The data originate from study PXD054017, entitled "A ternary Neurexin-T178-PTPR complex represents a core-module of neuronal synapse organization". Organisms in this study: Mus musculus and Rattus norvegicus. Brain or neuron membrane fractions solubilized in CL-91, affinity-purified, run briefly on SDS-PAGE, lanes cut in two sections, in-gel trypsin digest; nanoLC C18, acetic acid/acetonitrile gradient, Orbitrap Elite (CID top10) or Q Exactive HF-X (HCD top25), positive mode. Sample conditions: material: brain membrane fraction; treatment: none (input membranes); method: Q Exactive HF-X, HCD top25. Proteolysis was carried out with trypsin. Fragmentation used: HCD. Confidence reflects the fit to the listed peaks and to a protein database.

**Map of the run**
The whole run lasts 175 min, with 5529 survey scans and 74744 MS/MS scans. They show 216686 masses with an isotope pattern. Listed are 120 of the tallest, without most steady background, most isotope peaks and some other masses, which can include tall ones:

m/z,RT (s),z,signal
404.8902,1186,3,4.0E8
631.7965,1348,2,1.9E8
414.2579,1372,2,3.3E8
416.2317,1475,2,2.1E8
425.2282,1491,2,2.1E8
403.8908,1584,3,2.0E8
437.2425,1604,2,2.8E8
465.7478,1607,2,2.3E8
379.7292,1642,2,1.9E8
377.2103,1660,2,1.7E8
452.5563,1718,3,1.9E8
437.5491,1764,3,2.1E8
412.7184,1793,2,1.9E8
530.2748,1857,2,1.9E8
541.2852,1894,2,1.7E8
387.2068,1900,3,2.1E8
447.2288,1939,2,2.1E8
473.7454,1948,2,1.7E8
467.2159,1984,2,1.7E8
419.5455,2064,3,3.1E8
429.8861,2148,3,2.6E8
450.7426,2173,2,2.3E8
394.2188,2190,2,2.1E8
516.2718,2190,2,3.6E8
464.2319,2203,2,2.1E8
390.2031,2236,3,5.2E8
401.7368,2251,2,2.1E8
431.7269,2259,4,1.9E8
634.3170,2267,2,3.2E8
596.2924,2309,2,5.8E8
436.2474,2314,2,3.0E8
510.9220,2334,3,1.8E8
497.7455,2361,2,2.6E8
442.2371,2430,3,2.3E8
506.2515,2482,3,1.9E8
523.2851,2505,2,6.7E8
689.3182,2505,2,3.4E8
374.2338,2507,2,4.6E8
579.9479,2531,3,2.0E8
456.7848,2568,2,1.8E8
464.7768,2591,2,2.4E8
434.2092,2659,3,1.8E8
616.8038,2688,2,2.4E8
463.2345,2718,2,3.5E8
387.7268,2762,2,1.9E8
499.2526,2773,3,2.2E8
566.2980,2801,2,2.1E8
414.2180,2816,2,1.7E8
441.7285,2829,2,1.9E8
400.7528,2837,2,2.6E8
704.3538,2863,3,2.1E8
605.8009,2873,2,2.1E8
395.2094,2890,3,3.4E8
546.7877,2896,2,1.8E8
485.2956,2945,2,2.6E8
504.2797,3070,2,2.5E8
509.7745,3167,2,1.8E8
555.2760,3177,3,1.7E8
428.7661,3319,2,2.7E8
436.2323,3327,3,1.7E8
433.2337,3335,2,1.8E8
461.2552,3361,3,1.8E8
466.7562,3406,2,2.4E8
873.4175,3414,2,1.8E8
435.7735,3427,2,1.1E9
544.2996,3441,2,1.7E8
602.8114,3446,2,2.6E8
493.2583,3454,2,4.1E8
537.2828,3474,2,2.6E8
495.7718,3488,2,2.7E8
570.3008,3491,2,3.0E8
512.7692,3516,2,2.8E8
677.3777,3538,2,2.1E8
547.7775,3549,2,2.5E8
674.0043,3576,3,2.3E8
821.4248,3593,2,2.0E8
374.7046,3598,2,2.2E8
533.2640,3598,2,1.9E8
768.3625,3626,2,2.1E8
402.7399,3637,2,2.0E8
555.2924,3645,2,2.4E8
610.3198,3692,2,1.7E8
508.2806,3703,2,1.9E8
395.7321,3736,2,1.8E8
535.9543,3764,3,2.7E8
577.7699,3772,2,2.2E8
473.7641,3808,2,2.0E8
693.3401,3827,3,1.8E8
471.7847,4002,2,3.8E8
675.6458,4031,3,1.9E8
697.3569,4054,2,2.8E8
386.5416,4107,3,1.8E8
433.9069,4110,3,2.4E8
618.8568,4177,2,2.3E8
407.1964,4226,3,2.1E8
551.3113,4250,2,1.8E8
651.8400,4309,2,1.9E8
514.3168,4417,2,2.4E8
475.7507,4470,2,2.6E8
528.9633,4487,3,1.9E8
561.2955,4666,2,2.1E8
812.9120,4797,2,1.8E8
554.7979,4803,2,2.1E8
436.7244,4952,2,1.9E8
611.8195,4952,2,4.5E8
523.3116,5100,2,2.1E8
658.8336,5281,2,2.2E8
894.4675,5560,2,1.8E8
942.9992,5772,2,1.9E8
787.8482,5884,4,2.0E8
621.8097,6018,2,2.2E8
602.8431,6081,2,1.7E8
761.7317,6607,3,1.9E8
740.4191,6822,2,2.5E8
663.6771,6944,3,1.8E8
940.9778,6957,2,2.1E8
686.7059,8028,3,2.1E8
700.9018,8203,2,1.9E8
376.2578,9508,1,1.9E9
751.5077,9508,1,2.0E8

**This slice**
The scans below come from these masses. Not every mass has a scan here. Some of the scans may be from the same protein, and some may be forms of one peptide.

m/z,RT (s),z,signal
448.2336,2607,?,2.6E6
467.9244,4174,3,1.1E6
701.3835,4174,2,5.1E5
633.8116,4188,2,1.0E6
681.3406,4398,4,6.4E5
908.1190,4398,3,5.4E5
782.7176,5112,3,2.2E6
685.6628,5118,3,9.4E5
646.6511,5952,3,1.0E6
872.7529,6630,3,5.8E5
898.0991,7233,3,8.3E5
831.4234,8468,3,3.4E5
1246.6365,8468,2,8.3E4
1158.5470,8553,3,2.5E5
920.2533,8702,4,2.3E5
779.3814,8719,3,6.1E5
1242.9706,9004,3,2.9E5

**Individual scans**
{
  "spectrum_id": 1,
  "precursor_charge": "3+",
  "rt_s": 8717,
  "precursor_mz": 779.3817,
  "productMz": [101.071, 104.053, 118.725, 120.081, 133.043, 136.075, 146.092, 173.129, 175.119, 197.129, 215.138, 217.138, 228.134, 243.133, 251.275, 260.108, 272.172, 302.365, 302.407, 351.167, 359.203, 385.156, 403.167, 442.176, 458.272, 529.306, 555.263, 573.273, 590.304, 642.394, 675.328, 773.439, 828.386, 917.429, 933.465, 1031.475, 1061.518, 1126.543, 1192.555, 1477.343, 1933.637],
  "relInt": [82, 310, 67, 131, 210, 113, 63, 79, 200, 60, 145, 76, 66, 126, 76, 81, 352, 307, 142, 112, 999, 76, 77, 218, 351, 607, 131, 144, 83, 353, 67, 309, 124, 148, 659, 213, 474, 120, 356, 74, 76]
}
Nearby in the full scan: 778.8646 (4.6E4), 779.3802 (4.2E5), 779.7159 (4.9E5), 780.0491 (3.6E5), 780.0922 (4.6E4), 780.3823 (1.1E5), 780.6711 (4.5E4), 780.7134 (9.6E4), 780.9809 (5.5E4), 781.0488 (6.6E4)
Assignment: ELC[Carbamidomethyl]GLSSVANLMQC[Carbamidomethyl]MLAVSPR
How sure: near certain
Assigned peaks:
imm. Q	101.071
imm. M	104.053
imm. C(cam)	133.043
y1	175.119
a2	215.138
internal NL	228.134
b2	243.133
internal MQ	260.108
y2	272.172
y3	359.203
b3-H2O	385.156
b3	403.167
b4-H2O	442.176
y4	458.272
y5	529.306
b5-H2O	555.263
b5	573.273
y6	642.394
y7	773.439
b8-H2O	828.386
b9	917.429
y8	933.465
b10	1031.475
y9	1061.518
b11-H2O	1126.543
y10	1192.555

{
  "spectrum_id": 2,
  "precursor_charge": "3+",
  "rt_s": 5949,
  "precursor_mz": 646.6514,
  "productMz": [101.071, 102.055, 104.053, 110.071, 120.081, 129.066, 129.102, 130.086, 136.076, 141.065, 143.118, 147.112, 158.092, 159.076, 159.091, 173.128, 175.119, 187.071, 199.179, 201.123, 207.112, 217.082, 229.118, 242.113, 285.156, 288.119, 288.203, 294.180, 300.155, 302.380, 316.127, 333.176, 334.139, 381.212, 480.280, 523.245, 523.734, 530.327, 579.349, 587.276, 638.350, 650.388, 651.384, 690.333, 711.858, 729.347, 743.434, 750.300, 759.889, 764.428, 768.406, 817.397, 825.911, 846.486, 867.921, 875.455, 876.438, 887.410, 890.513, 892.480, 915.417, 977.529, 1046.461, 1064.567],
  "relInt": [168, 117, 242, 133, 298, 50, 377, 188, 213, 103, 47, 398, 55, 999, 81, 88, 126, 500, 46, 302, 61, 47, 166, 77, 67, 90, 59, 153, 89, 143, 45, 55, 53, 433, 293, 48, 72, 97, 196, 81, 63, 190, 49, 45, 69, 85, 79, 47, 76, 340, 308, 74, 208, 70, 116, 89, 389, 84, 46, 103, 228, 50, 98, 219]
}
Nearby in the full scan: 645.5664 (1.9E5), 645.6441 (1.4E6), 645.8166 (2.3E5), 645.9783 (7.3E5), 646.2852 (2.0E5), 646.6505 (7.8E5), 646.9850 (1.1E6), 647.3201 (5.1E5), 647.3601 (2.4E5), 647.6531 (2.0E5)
Assignment: DATDLRENMQNAVVSFK
How sure: near certain
Assigned peaks:
imm. Q	101.071
imm. E	102.055
imm. M	104.053
imm. F	120.081
y1-H2O	129.102
y1-NH3	130.086
y1	147.112
a2	159.076
b2	187.071
internal DL-CO	201.123
internal TD	217.082
internal DL	229.118
internal NAV	285.156
b3	288.119
y2	294.180
y3	381.212
y4	480.280
b9++	523.734
y5	579.349
y6	650.388
y6 M+1	651.384
y12++	711.858
y13-NH3++	759.889
y7	764.428
y13++	768.406
y14-NH3++	817.397
y14++	825.911
y15-NH3++	867.921
y8-NH3	875.455
y15++	876.438
b16-H2O++	887.410
y8	892.480
b8	915.417
b9	1046.461

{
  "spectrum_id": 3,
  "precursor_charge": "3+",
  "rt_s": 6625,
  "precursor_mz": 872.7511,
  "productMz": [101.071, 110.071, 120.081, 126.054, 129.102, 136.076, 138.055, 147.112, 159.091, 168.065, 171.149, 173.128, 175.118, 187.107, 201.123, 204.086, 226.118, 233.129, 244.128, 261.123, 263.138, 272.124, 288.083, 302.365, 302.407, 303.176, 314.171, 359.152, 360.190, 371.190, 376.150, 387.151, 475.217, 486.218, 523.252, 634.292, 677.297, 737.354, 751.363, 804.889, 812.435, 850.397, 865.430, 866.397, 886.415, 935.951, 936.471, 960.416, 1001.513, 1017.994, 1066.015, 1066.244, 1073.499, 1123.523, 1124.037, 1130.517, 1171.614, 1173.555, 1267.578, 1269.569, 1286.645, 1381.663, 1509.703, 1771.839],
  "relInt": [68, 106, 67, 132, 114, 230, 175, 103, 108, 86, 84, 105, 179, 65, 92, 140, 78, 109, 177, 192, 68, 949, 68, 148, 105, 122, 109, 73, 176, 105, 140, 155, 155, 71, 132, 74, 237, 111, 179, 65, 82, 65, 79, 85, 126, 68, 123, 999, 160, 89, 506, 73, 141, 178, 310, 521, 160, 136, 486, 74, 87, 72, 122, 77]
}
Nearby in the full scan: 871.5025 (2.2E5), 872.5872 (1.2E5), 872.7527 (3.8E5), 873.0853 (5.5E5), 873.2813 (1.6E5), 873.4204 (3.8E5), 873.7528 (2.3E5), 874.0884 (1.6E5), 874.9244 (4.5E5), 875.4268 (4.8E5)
Assignment: GDVVDPYVYVEIHGIPADC[Propionamide]AEQR
How sure: likely
Assigned peaks:
imm. Q	101.071
imm. H	110.071
imm. Y	136.076
y1	175.118
internal PY-CO	233.129
a3	244.128
internal PY	261.123
internal YV	263.138
b3	272.124
y2	303.176
internal DVV	314.171
internal PYV	360.190
b4	371.190
internal DPY	376.150
internal VDPY	475.217
b5	486.218
internal PYVY	523.252
y11++	634.292
y5	677.297
internal PYVYVE	751.363
y14++	804.889
y15++	886.415
y16++	935.951
y8	960.416
y18++	1066.015
y9	1073.499
y19++	1123.523
y19++ M+1	1124.037
y10	1130.517
y11	1267.578
y13	1509.703
y15	1771.839

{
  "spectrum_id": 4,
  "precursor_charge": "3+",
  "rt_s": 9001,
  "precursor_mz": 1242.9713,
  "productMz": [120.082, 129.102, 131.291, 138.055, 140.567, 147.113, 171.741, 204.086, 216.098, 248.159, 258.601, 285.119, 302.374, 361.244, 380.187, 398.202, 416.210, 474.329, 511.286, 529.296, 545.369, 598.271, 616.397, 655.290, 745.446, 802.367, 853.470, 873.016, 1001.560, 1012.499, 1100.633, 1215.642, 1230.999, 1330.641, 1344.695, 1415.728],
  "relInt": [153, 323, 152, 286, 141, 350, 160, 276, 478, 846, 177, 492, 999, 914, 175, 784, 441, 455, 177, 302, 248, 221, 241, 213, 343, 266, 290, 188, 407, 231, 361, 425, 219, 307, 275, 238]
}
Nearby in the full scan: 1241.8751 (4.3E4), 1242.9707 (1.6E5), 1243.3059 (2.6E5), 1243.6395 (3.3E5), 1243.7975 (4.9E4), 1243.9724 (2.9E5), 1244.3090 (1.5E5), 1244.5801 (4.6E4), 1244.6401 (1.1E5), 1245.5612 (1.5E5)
Assignment: NTSILPIEEEGFPLLSAELEEAEDVQQEAALLTK
How sure: very likely
Assigned peaks:
imm. F	120.082
y1-H2O	129.102
y1	147.113
b2	216.098
y2	248.159
b3-H2O	285.119
y3	361.244
b4-H2O	398.202
b4	416.210
y4	474.329
b5-H2O	511.286
b5	529.296
y5	545.369
internal PIEEE	598.271
y6	616.397
internal PIEEEG	655.290
y7	745.446
y9	1001.560
y10	1100.633
y11	1215.642
b12	1330.641
y12	1344.695
y13	1415.728

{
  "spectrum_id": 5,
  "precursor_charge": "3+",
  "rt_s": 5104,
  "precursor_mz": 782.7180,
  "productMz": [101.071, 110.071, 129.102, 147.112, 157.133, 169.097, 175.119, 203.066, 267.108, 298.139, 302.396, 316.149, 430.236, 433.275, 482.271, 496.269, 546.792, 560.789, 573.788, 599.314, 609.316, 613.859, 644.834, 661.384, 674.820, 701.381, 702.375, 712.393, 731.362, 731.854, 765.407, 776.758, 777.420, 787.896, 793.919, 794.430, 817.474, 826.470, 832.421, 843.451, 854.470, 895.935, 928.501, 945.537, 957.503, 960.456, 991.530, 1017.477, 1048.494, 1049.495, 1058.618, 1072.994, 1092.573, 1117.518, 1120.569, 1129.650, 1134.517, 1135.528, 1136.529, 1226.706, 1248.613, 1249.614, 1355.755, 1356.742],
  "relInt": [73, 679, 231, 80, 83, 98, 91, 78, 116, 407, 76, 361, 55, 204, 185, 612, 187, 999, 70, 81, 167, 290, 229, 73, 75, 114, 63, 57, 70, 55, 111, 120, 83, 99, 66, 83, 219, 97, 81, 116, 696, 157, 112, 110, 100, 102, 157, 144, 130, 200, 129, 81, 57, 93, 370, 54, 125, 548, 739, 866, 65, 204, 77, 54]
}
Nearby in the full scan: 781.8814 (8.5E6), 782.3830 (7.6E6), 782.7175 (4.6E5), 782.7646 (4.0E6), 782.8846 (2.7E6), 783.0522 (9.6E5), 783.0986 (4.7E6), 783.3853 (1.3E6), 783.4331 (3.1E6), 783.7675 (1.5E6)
Assignment: no peptide assigned
A peptide near this m/z would explain some peaks: RLEAELAAHEPAIQGVLDTGKK, 3+, precursor 782.76. Ions: y1 147.112, y4 433.275, b5 599.314, y6 661.384, b6 712.393, y8 817.474, b8 854.470, y9 945.537, b9 991.530, y10 1058.618, b10 1120.569, y11 1129.650, y12 1226.706, y13 1355.755

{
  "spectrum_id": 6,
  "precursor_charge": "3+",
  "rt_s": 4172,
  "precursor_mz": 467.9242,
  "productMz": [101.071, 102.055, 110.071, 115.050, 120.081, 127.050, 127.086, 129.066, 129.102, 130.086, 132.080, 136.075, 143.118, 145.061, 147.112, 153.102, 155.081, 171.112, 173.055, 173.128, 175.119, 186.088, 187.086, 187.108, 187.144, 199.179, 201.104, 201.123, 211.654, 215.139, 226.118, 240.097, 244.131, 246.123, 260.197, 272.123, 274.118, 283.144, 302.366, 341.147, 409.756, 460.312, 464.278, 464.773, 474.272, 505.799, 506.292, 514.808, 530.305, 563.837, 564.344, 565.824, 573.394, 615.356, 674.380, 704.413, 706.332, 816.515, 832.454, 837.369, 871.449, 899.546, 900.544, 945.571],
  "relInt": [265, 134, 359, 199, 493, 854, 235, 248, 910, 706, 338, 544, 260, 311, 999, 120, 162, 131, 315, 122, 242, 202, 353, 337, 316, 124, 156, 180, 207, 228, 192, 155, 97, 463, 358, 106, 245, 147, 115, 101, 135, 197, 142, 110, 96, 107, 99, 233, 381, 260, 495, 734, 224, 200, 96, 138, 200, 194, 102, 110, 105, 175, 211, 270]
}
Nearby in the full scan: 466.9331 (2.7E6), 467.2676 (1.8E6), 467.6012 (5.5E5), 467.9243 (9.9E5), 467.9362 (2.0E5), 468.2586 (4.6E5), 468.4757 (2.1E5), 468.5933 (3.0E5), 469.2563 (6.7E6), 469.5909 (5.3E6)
Assignment: GDVANEDKLSLLK
How sure: near certain
Assigned peaks:
imm. E	102.055
y1-H2O	129.102
y1-NH3	130.086
a2	145.061
y1	147.112
b2	173.055
y3++	187.144
a3	244.131
y2	260.197
b3	272.123
y4	460.312
y8-H2O++	464.278
y8-NH3++	464.773
y9++	530.305
y10++	565.824
y5	573.394
y11++	615.356
y7	816.515

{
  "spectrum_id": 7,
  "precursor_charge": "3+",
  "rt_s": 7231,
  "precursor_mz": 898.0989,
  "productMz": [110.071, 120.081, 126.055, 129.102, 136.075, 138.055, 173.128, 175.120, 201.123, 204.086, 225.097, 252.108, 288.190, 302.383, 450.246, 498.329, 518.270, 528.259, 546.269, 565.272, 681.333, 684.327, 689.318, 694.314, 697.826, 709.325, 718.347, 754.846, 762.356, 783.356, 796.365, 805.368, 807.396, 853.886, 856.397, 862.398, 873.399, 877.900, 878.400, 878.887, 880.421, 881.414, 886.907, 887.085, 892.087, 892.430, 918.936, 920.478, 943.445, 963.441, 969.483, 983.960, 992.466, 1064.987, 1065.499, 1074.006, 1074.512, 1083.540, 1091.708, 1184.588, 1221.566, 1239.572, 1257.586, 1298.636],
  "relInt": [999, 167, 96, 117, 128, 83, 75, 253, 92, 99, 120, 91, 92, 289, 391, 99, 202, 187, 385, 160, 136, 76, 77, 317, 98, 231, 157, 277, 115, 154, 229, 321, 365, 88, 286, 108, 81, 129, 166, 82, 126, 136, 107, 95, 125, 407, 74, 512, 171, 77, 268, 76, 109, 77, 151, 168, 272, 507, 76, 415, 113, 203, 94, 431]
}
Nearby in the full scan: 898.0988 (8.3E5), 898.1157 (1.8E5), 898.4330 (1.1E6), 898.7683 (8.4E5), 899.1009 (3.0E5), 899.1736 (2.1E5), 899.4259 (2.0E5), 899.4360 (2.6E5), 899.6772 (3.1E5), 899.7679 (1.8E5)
Assignment: [Gln->pyro-Glu]-QPLSHYFINSSHNTYLIEDQFR
How sure: near certain
Assigned peaks:
imm. H	110.071
imm. F	120.081
imm. Y	136.075
internal LS-CO	173.128
y1	175.120
internal LS	201.123
internal SH	225.097
internal HN	252.108
y3	450.246
a5	518.270
b5-H2O	528.259
b5	546.269
y4	565.272
a6	681.333
b12-NH3++	689.318
y5	694.314
b12++	697.826
b6	709.325
y11++	718.347
b13++	754.846
b14-H2O++	796.365
b14++	805.368
y6	807.396
y14-NH3++	853.886
b7	856.397
y14++	862.398
b15-H2O++	877.900
b15-NH3++	878.400
b15-NH3++ M+1	878.887
b15++	886.907
precursor-H2O+++	892.087
precursor-NH3+++	892.430
y15++	918.936
y7	920.478
b16++	943.445
b8	969.483
y16-NH3++	983.960
y16++	992.466
y17-H2O++	1064.987
b9-H2O	1065.499
y17++	1074.006
y17++ M+1	1074.512
b9	1083.540
y9	1184.588
b11-H2O	1239.572
b11	1257.586
y10	1298.636

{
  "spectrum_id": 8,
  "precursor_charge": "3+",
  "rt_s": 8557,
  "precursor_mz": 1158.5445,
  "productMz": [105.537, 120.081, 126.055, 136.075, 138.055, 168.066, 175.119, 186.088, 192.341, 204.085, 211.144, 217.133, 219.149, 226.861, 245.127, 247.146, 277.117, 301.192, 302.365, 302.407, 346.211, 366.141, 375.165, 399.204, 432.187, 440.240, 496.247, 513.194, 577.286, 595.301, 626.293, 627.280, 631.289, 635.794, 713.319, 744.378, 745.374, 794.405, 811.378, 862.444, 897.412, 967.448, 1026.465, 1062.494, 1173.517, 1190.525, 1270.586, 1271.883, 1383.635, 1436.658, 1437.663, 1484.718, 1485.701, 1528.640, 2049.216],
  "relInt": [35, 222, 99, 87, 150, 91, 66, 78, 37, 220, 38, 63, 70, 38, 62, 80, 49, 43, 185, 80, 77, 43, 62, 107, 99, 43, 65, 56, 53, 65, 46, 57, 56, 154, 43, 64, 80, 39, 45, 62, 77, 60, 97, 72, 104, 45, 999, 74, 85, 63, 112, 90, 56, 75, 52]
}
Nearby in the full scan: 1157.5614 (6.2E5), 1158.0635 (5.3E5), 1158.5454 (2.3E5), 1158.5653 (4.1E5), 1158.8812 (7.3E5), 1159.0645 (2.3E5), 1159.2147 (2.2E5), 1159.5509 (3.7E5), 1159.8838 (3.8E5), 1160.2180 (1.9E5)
Assignment: FVVLDDDYIGDEFIGQYTIPFEC[Carbamidomethyl]LQTGYR
How sure: very likely
Assigned peaks:
imm. F	120.081
imm. Y	136.075
y1	175.119
internal GQ	186.088
internal IP	211.144
internal PF-CO	217.133
a2	219.149
internal PF	245.127
b2	247.146
internal EF	277.117
b3	346.211
y4	496.247
y10-NH3++	627.280
y10++	635.794
y7	897.412
b8	967.448
y8	1026.465
b9-H2O	1062.494
y9	1173.517
y10	1270.586
y11	1383.635
y12	1484.718
y12 M+1	1485.701
b13	1528.640

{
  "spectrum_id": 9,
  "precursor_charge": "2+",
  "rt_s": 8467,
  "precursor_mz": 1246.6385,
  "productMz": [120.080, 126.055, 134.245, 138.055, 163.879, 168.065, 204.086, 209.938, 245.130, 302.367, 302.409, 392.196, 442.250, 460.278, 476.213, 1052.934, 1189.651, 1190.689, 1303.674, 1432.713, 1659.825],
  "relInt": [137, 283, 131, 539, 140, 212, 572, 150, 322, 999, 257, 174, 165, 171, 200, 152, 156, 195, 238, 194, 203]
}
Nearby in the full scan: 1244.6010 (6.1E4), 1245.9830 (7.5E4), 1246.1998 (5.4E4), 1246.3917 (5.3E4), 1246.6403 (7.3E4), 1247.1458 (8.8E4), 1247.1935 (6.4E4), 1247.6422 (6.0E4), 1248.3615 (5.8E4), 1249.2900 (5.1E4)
Assignment: LMFVNDINLENSTLEEAVEALK
How sure: very likely
Assigned peaks:
imm. F	120.080
b2	245.130
b3	392.196
y4-H2O	442.250
y4	460.278
internal FVND	476.213
y11	1189.651
b11	1303.674
y13	1432.713
y15	1659.825

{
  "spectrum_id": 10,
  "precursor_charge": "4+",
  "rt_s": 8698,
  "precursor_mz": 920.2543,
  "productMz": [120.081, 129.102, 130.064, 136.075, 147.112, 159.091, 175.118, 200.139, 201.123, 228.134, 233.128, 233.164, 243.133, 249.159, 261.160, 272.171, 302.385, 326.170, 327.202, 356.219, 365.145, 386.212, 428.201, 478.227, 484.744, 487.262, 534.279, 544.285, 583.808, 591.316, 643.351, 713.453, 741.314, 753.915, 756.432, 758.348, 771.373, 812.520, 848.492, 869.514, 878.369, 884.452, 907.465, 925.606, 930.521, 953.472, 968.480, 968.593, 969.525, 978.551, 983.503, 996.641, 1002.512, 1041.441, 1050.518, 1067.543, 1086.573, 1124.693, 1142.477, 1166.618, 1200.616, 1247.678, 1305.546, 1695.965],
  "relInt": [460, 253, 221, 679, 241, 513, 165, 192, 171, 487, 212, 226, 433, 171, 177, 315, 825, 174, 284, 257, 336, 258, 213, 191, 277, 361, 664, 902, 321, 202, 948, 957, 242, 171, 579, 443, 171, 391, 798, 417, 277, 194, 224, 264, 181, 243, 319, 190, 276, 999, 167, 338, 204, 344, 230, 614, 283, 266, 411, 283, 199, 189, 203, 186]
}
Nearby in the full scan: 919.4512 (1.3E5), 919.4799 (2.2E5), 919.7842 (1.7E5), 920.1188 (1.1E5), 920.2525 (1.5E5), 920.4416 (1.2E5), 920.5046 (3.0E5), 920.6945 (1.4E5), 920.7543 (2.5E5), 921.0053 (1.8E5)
Assignment: FLGPDNNPLVVLNLSEPYPTMELQAIVPEVLKK
How sure: very likely
Assigned peaks:
imm. F	120.081
y1-H2O	129.102
imm. Y	136.075
y1	147.112
a2	233.164
b2	261.160
internal VPE	326.170
internal VLN	327.202
y6	713.453
b7-NH3	741.314
b7	758.348
y7	812.520
y15++	848.492
y8	925.606
b9	968.480
y17++	978.551
y9	996.641
b10-NH3	1050.518
b10	1067.543
y19++	1086.573
y10	1124.693
b11	1166.618
y22-H2O++	1247.678
y15	1695.965
Likely co-fragmented peptide: SNYLLNTTIAGVEEADVVLLVGTNPR, 3+, precursor 920.16. Ions: y1 175.118, y2 272.171, b3 365.145, y3 386.212, b4 478.227, y4 487.262, y5 544.285, b5 591.316, y6 643.351, y7 756.432, y8 869.514, y9 968.593

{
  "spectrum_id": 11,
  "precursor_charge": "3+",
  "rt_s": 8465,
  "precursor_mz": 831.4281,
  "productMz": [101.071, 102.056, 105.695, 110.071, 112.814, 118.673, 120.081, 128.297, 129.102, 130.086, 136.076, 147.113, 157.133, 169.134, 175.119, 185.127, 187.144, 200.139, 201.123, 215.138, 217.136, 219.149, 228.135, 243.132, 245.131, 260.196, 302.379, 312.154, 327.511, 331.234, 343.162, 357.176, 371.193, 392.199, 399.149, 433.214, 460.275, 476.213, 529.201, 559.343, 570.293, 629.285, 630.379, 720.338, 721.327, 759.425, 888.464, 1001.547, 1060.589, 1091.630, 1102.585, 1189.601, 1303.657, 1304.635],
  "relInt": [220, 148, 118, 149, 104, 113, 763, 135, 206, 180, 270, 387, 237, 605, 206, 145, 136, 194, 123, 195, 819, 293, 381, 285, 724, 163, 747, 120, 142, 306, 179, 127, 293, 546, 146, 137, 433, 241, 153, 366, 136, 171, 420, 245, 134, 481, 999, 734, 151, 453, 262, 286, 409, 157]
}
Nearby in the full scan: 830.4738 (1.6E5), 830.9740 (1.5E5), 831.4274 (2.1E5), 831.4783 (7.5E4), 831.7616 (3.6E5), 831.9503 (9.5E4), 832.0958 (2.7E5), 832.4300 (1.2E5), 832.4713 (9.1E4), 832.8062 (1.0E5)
The same neutral mass as scan 9, in a different charge state and at about the same time. Recurring here: that scan's b2, b3 and y4.
Assignment: LMFVNDINLENSTLEEAVEALK
How sure: near certain
Assigned peaks:
imm. E	102.056
imm. F	120.081
y1-H2O	129.102
y1-NH3	130.086
y1	147.113
internal AL-CO	157.133
internal AL	185.127
internal TL-CO	187.144
internal IN-CO	200.139
internal TL	215.138
a2	217.136
internal IN	228.135
internal LE	243.132
b2	245.131
y2	260.196
y3	331.234
internal NDI	343.162
internal NLE	357.176
internal AVEA	371.193
b3	392.199
y4	460.275
internal FVND	476.213
y5	559.343
y6	630.379
b6	720.338
y7	759.425
y8	888.464
y9	1001.547
y10	1102.585
b10	1189.601

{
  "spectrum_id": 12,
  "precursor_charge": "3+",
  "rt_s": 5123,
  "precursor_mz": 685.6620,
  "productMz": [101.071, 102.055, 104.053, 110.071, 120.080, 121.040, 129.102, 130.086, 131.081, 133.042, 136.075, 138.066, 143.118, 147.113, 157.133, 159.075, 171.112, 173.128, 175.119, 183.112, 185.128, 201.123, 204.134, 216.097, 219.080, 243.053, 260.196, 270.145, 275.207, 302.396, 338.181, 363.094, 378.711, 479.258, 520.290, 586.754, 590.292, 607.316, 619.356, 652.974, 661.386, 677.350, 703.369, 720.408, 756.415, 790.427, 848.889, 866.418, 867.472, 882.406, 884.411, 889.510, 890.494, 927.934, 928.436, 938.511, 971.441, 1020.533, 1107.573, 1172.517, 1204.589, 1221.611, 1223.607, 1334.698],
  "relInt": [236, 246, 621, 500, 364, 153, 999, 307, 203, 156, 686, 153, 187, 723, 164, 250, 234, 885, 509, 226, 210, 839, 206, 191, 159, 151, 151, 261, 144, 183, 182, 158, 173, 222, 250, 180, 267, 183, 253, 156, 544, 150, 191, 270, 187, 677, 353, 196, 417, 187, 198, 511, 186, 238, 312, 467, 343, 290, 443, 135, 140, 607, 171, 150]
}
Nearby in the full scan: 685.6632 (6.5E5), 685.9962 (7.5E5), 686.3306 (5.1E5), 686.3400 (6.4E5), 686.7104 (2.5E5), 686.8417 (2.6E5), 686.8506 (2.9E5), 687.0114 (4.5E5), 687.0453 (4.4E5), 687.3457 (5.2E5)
Assignment: ISSASDC[Carbamidomethyl]INSMVEGSELKK
How sure: near certain
Assigned peaks:
imm. E	102.055
imm. M	104.053
y1-H2O	129.102
y1-NH3	130.086
internal SA-CO	131.081
imm. C(cam)	133.042
y1	147.113
internal SA	159.075
a2	173.128
b2-H2O	183.112
b2	201.123
internal SM	219.080
b3-H2O	270.145
y2	275.207
internal SDC[Carbamidomethyl]	363.094
y6	661.386
y7	790.427
y15++	848.889
y16++	884.411
y8	889.510
y17++	927.934
y17++ M+1	928.436
y18++	971.441
y9	1020.533
y10	1107.573
y11-NH3	1204.589
y11	1221.611
y12	1334.698

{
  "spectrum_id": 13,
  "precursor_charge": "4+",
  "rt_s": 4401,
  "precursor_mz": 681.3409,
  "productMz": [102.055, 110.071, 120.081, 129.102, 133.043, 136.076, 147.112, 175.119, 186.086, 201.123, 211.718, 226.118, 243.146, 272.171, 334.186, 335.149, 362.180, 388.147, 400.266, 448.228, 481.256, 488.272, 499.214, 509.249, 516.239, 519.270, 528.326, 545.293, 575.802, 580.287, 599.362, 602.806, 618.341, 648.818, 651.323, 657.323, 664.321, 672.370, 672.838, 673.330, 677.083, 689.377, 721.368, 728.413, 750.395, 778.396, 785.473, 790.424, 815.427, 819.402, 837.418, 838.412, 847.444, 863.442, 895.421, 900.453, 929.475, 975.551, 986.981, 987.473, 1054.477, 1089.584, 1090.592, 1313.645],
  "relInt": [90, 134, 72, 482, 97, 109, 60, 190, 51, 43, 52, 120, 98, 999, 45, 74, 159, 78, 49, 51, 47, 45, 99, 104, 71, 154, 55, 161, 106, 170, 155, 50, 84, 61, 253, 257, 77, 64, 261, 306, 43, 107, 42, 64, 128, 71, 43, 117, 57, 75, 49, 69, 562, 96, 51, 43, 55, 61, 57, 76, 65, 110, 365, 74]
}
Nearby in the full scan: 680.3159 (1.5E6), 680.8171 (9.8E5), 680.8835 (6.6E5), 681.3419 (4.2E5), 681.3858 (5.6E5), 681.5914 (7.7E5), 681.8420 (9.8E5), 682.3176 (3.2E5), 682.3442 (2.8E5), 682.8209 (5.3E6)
Assignment: [Gln->pyro-Glu]-QIHFAAVSC[Carbamidomethyl]GLNKPGTENSEAQKPR
How sure: near certain
Assigned peaks:
imm. E	102.055
imm. H	110.071
imm. F	120.081
imm. C(cam)	133.043
y1	175.119
internal NK	243.146
y2	272.171
a3	334.186
b3	362.180
y3	400.266
y13+++	481.256
internal PGTEN	499.214
b4	509.249
y14+++	519.270
y4	528.326
b5	580.287
y5	599.362
y12-NH3++	648.818
b6	651.323
y12++	657.323
precursor-NH3++++	677.083
y13++	721.368
y6	728.413
b7	750.395
y14++	778.396
y7	815.427
b8-H2O	819.402
b8	837.418
y16++	863.442
y8	929.475
y18++	986.981
y18++ M+1	987.473
b10	1054.477
y12	1313.645

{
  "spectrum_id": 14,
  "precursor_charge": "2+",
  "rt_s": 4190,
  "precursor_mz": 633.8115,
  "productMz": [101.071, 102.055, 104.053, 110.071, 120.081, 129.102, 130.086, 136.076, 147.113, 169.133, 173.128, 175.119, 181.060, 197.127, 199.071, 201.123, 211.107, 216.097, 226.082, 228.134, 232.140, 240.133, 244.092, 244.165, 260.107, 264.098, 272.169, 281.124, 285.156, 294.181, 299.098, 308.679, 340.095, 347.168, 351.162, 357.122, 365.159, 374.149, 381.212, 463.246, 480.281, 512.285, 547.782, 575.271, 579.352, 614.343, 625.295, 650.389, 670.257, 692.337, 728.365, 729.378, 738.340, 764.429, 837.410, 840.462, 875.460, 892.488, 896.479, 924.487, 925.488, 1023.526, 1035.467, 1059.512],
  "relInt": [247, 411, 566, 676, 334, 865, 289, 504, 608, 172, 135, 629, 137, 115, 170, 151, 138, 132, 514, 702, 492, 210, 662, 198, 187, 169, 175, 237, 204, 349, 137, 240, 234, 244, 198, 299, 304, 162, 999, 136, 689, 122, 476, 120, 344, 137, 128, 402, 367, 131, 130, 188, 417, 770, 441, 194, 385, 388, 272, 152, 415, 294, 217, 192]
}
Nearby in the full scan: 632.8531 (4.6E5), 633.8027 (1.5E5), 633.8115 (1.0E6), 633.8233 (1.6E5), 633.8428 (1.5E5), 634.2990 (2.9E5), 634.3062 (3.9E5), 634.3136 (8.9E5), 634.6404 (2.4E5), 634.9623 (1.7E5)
Compared with scan 2, the neutral mass is about 671.32 Da lighter. The peaks in common include that scan's y1, y2, y3, y4, y5, y6, y7 and y8. Shifted by that mass: that scan's b8 to 244.092 (b2 here).
Assignment: ENMQNAVVSFK
How sure: near certain
Assigned peaks:
imm. Q	101.071
a1	102.055
imm. M	104.053
imm. F	120.081
y1-H2O	129.102
y1-NH3	130.086
y1	147.113
a2	216.097
b2-H2O	226.082
b2	244.092
internal MQ	260.107
internal NAV	285.156
y2	294.181
b3-H2O	357.122
internal NMQ	374.149
y3	381.212
y4	480.281
y5	579.352
precursor-NH3++	625.295
y6	650.389
b6-H2O	670.257
y7	764.429
y8-NH3	875.460
y8	892.488
y9	1023.526

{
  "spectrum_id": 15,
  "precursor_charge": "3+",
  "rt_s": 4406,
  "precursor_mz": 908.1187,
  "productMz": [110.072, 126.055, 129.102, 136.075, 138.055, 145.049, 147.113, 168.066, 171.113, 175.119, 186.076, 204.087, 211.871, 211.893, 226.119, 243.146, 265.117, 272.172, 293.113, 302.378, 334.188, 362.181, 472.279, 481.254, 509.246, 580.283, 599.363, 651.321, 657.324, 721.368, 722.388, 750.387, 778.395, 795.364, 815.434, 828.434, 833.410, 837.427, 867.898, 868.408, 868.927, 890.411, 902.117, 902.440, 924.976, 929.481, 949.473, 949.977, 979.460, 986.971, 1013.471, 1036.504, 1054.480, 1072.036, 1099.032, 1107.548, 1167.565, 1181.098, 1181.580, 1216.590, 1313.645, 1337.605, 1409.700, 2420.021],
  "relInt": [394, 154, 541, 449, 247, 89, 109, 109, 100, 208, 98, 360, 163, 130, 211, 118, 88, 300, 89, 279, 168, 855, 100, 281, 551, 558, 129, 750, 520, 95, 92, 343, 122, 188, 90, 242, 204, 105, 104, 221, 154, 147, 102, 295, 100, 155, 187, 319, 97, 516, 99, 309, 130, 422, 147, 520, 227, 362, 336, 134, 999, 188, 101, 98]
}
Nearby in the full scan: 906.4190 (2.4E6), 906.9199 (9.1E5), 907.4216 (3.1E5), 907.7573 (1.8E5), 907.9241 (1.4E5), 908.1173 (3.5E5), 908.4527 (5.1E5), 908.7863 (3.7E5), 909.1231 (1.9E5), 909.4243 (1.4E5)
The same neutral mass as scan 13, in a different charge state and at about the same time. Shared peaks include scan 13's y5, y7, y8, y12, y12++, y13++, y14++ and y18++.
Assignment: [Gln->pyro-Glu]-QIHFAAVSC[Carbamidomethyl]GLNKPGTENSEAQKPR
How sure: near certain
Assigned peaks:
imm. H	110.072
internal AV	171.113
y1	175.119
internal NK	243.146
y2	272.172
a3	334.188
b3	362.181
a4	481.254
b4	509.246
b5	580.283
y5	599.363
b6	651.321
y12++	657.324
y13++	721.368
a7	722.388
b7	750.387
y14++	778.395
y7	815.434
y23+++	833.410
b8	837.427
precursor-H2O+++	902.117
precursor-NH3+++	902.440
y8	929.481
b9-H2O	979.460
y18++	986.971
y19++	1036.504
b10	1054.480
y20++	1072.036
y21-NH3++	1099.032
y21++	1107.548
b11	1167.565
y22++	1181.098
y22++ M+1	1181.580
y11	1216.590
y12	1313.645
b13	1409.700

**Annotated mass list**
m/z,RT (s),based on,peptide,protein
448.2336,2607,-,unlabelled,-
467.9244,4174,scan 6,GDVANEDKLSLLK,Mpdz
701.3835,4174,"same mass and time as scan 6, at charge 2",GDVANEDKLSLLK,Mpdz
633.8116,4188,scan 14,ENMQNAVVSFK,Plcl2
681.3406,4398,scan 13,[Gln->pyro-Glu]-QIHFAAVSC[Carbamidomethyl]GLNKPGTENSEAQKPR,Plcl2
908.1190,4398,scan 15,[Gln->pyro-Glu]-QIHFAAVSC[Carbamidomethyl]GLNKPGTENSEAQKPR,Plcl2
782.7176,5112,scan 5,unlabelled,-
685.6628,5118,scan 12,ISSASDC[Carbamidomethyl]INSMVEGSELKK,Plcl2
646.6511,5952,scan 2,DATDLRENMQNAVVSFK,Plcl2
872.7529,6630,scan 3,GDVVDPYVYVEIHGIPADC[Propionamide]AEQR (uncertain),"Plcl2, if the peptide is right"
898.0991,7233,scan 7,[Gln->pyro-Glu]-QPLSHYFINSSHNTYLIEDQFR,Plcl2
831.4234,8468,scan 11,LMFVNDINLENSTLEEAVEALK,Mpdz
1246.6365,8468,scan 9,LMFVNDINLENSTLEEAVEALK,Mpdz
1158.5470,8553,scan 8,FVVLDDDYIGDEFIGQYTIPFEC[Carbamidomethyl]LQTGYR,Plcl2
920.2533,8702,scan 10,FLGPDNNPLVVLNLSEPYPTMELQAIVPEVLKK,Plcl2
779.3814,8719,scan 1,ELC[Carbamidomethyl]GLSSVANLMQC[Carbamidomethyl]MLAVSPR,Plcl2
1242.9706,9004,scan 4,NTSILPIEEEGFPLLSAELEEAEDVQQEAALLTK,Mpdz

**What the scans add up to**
- Scans 1, 2, 7, 8, 10, 12, 13, 14 and 15: 8 peptides of Inactive phospholipase C-like protein 2 (Plcl2, Q8K394). These scans cover residues 134-152, 431-452, 830-858, 930-1000 and 1088-1112 of its 1128 residues. Scan 3 may belong here too.
- Scans 4, 6, 9 and 11: 3 peptides of Multiple PDZ domain protein (Mpdz, Q8VBX6). These scans cover residues 25-37, 500-533 and 744-765 of its 2055 residues.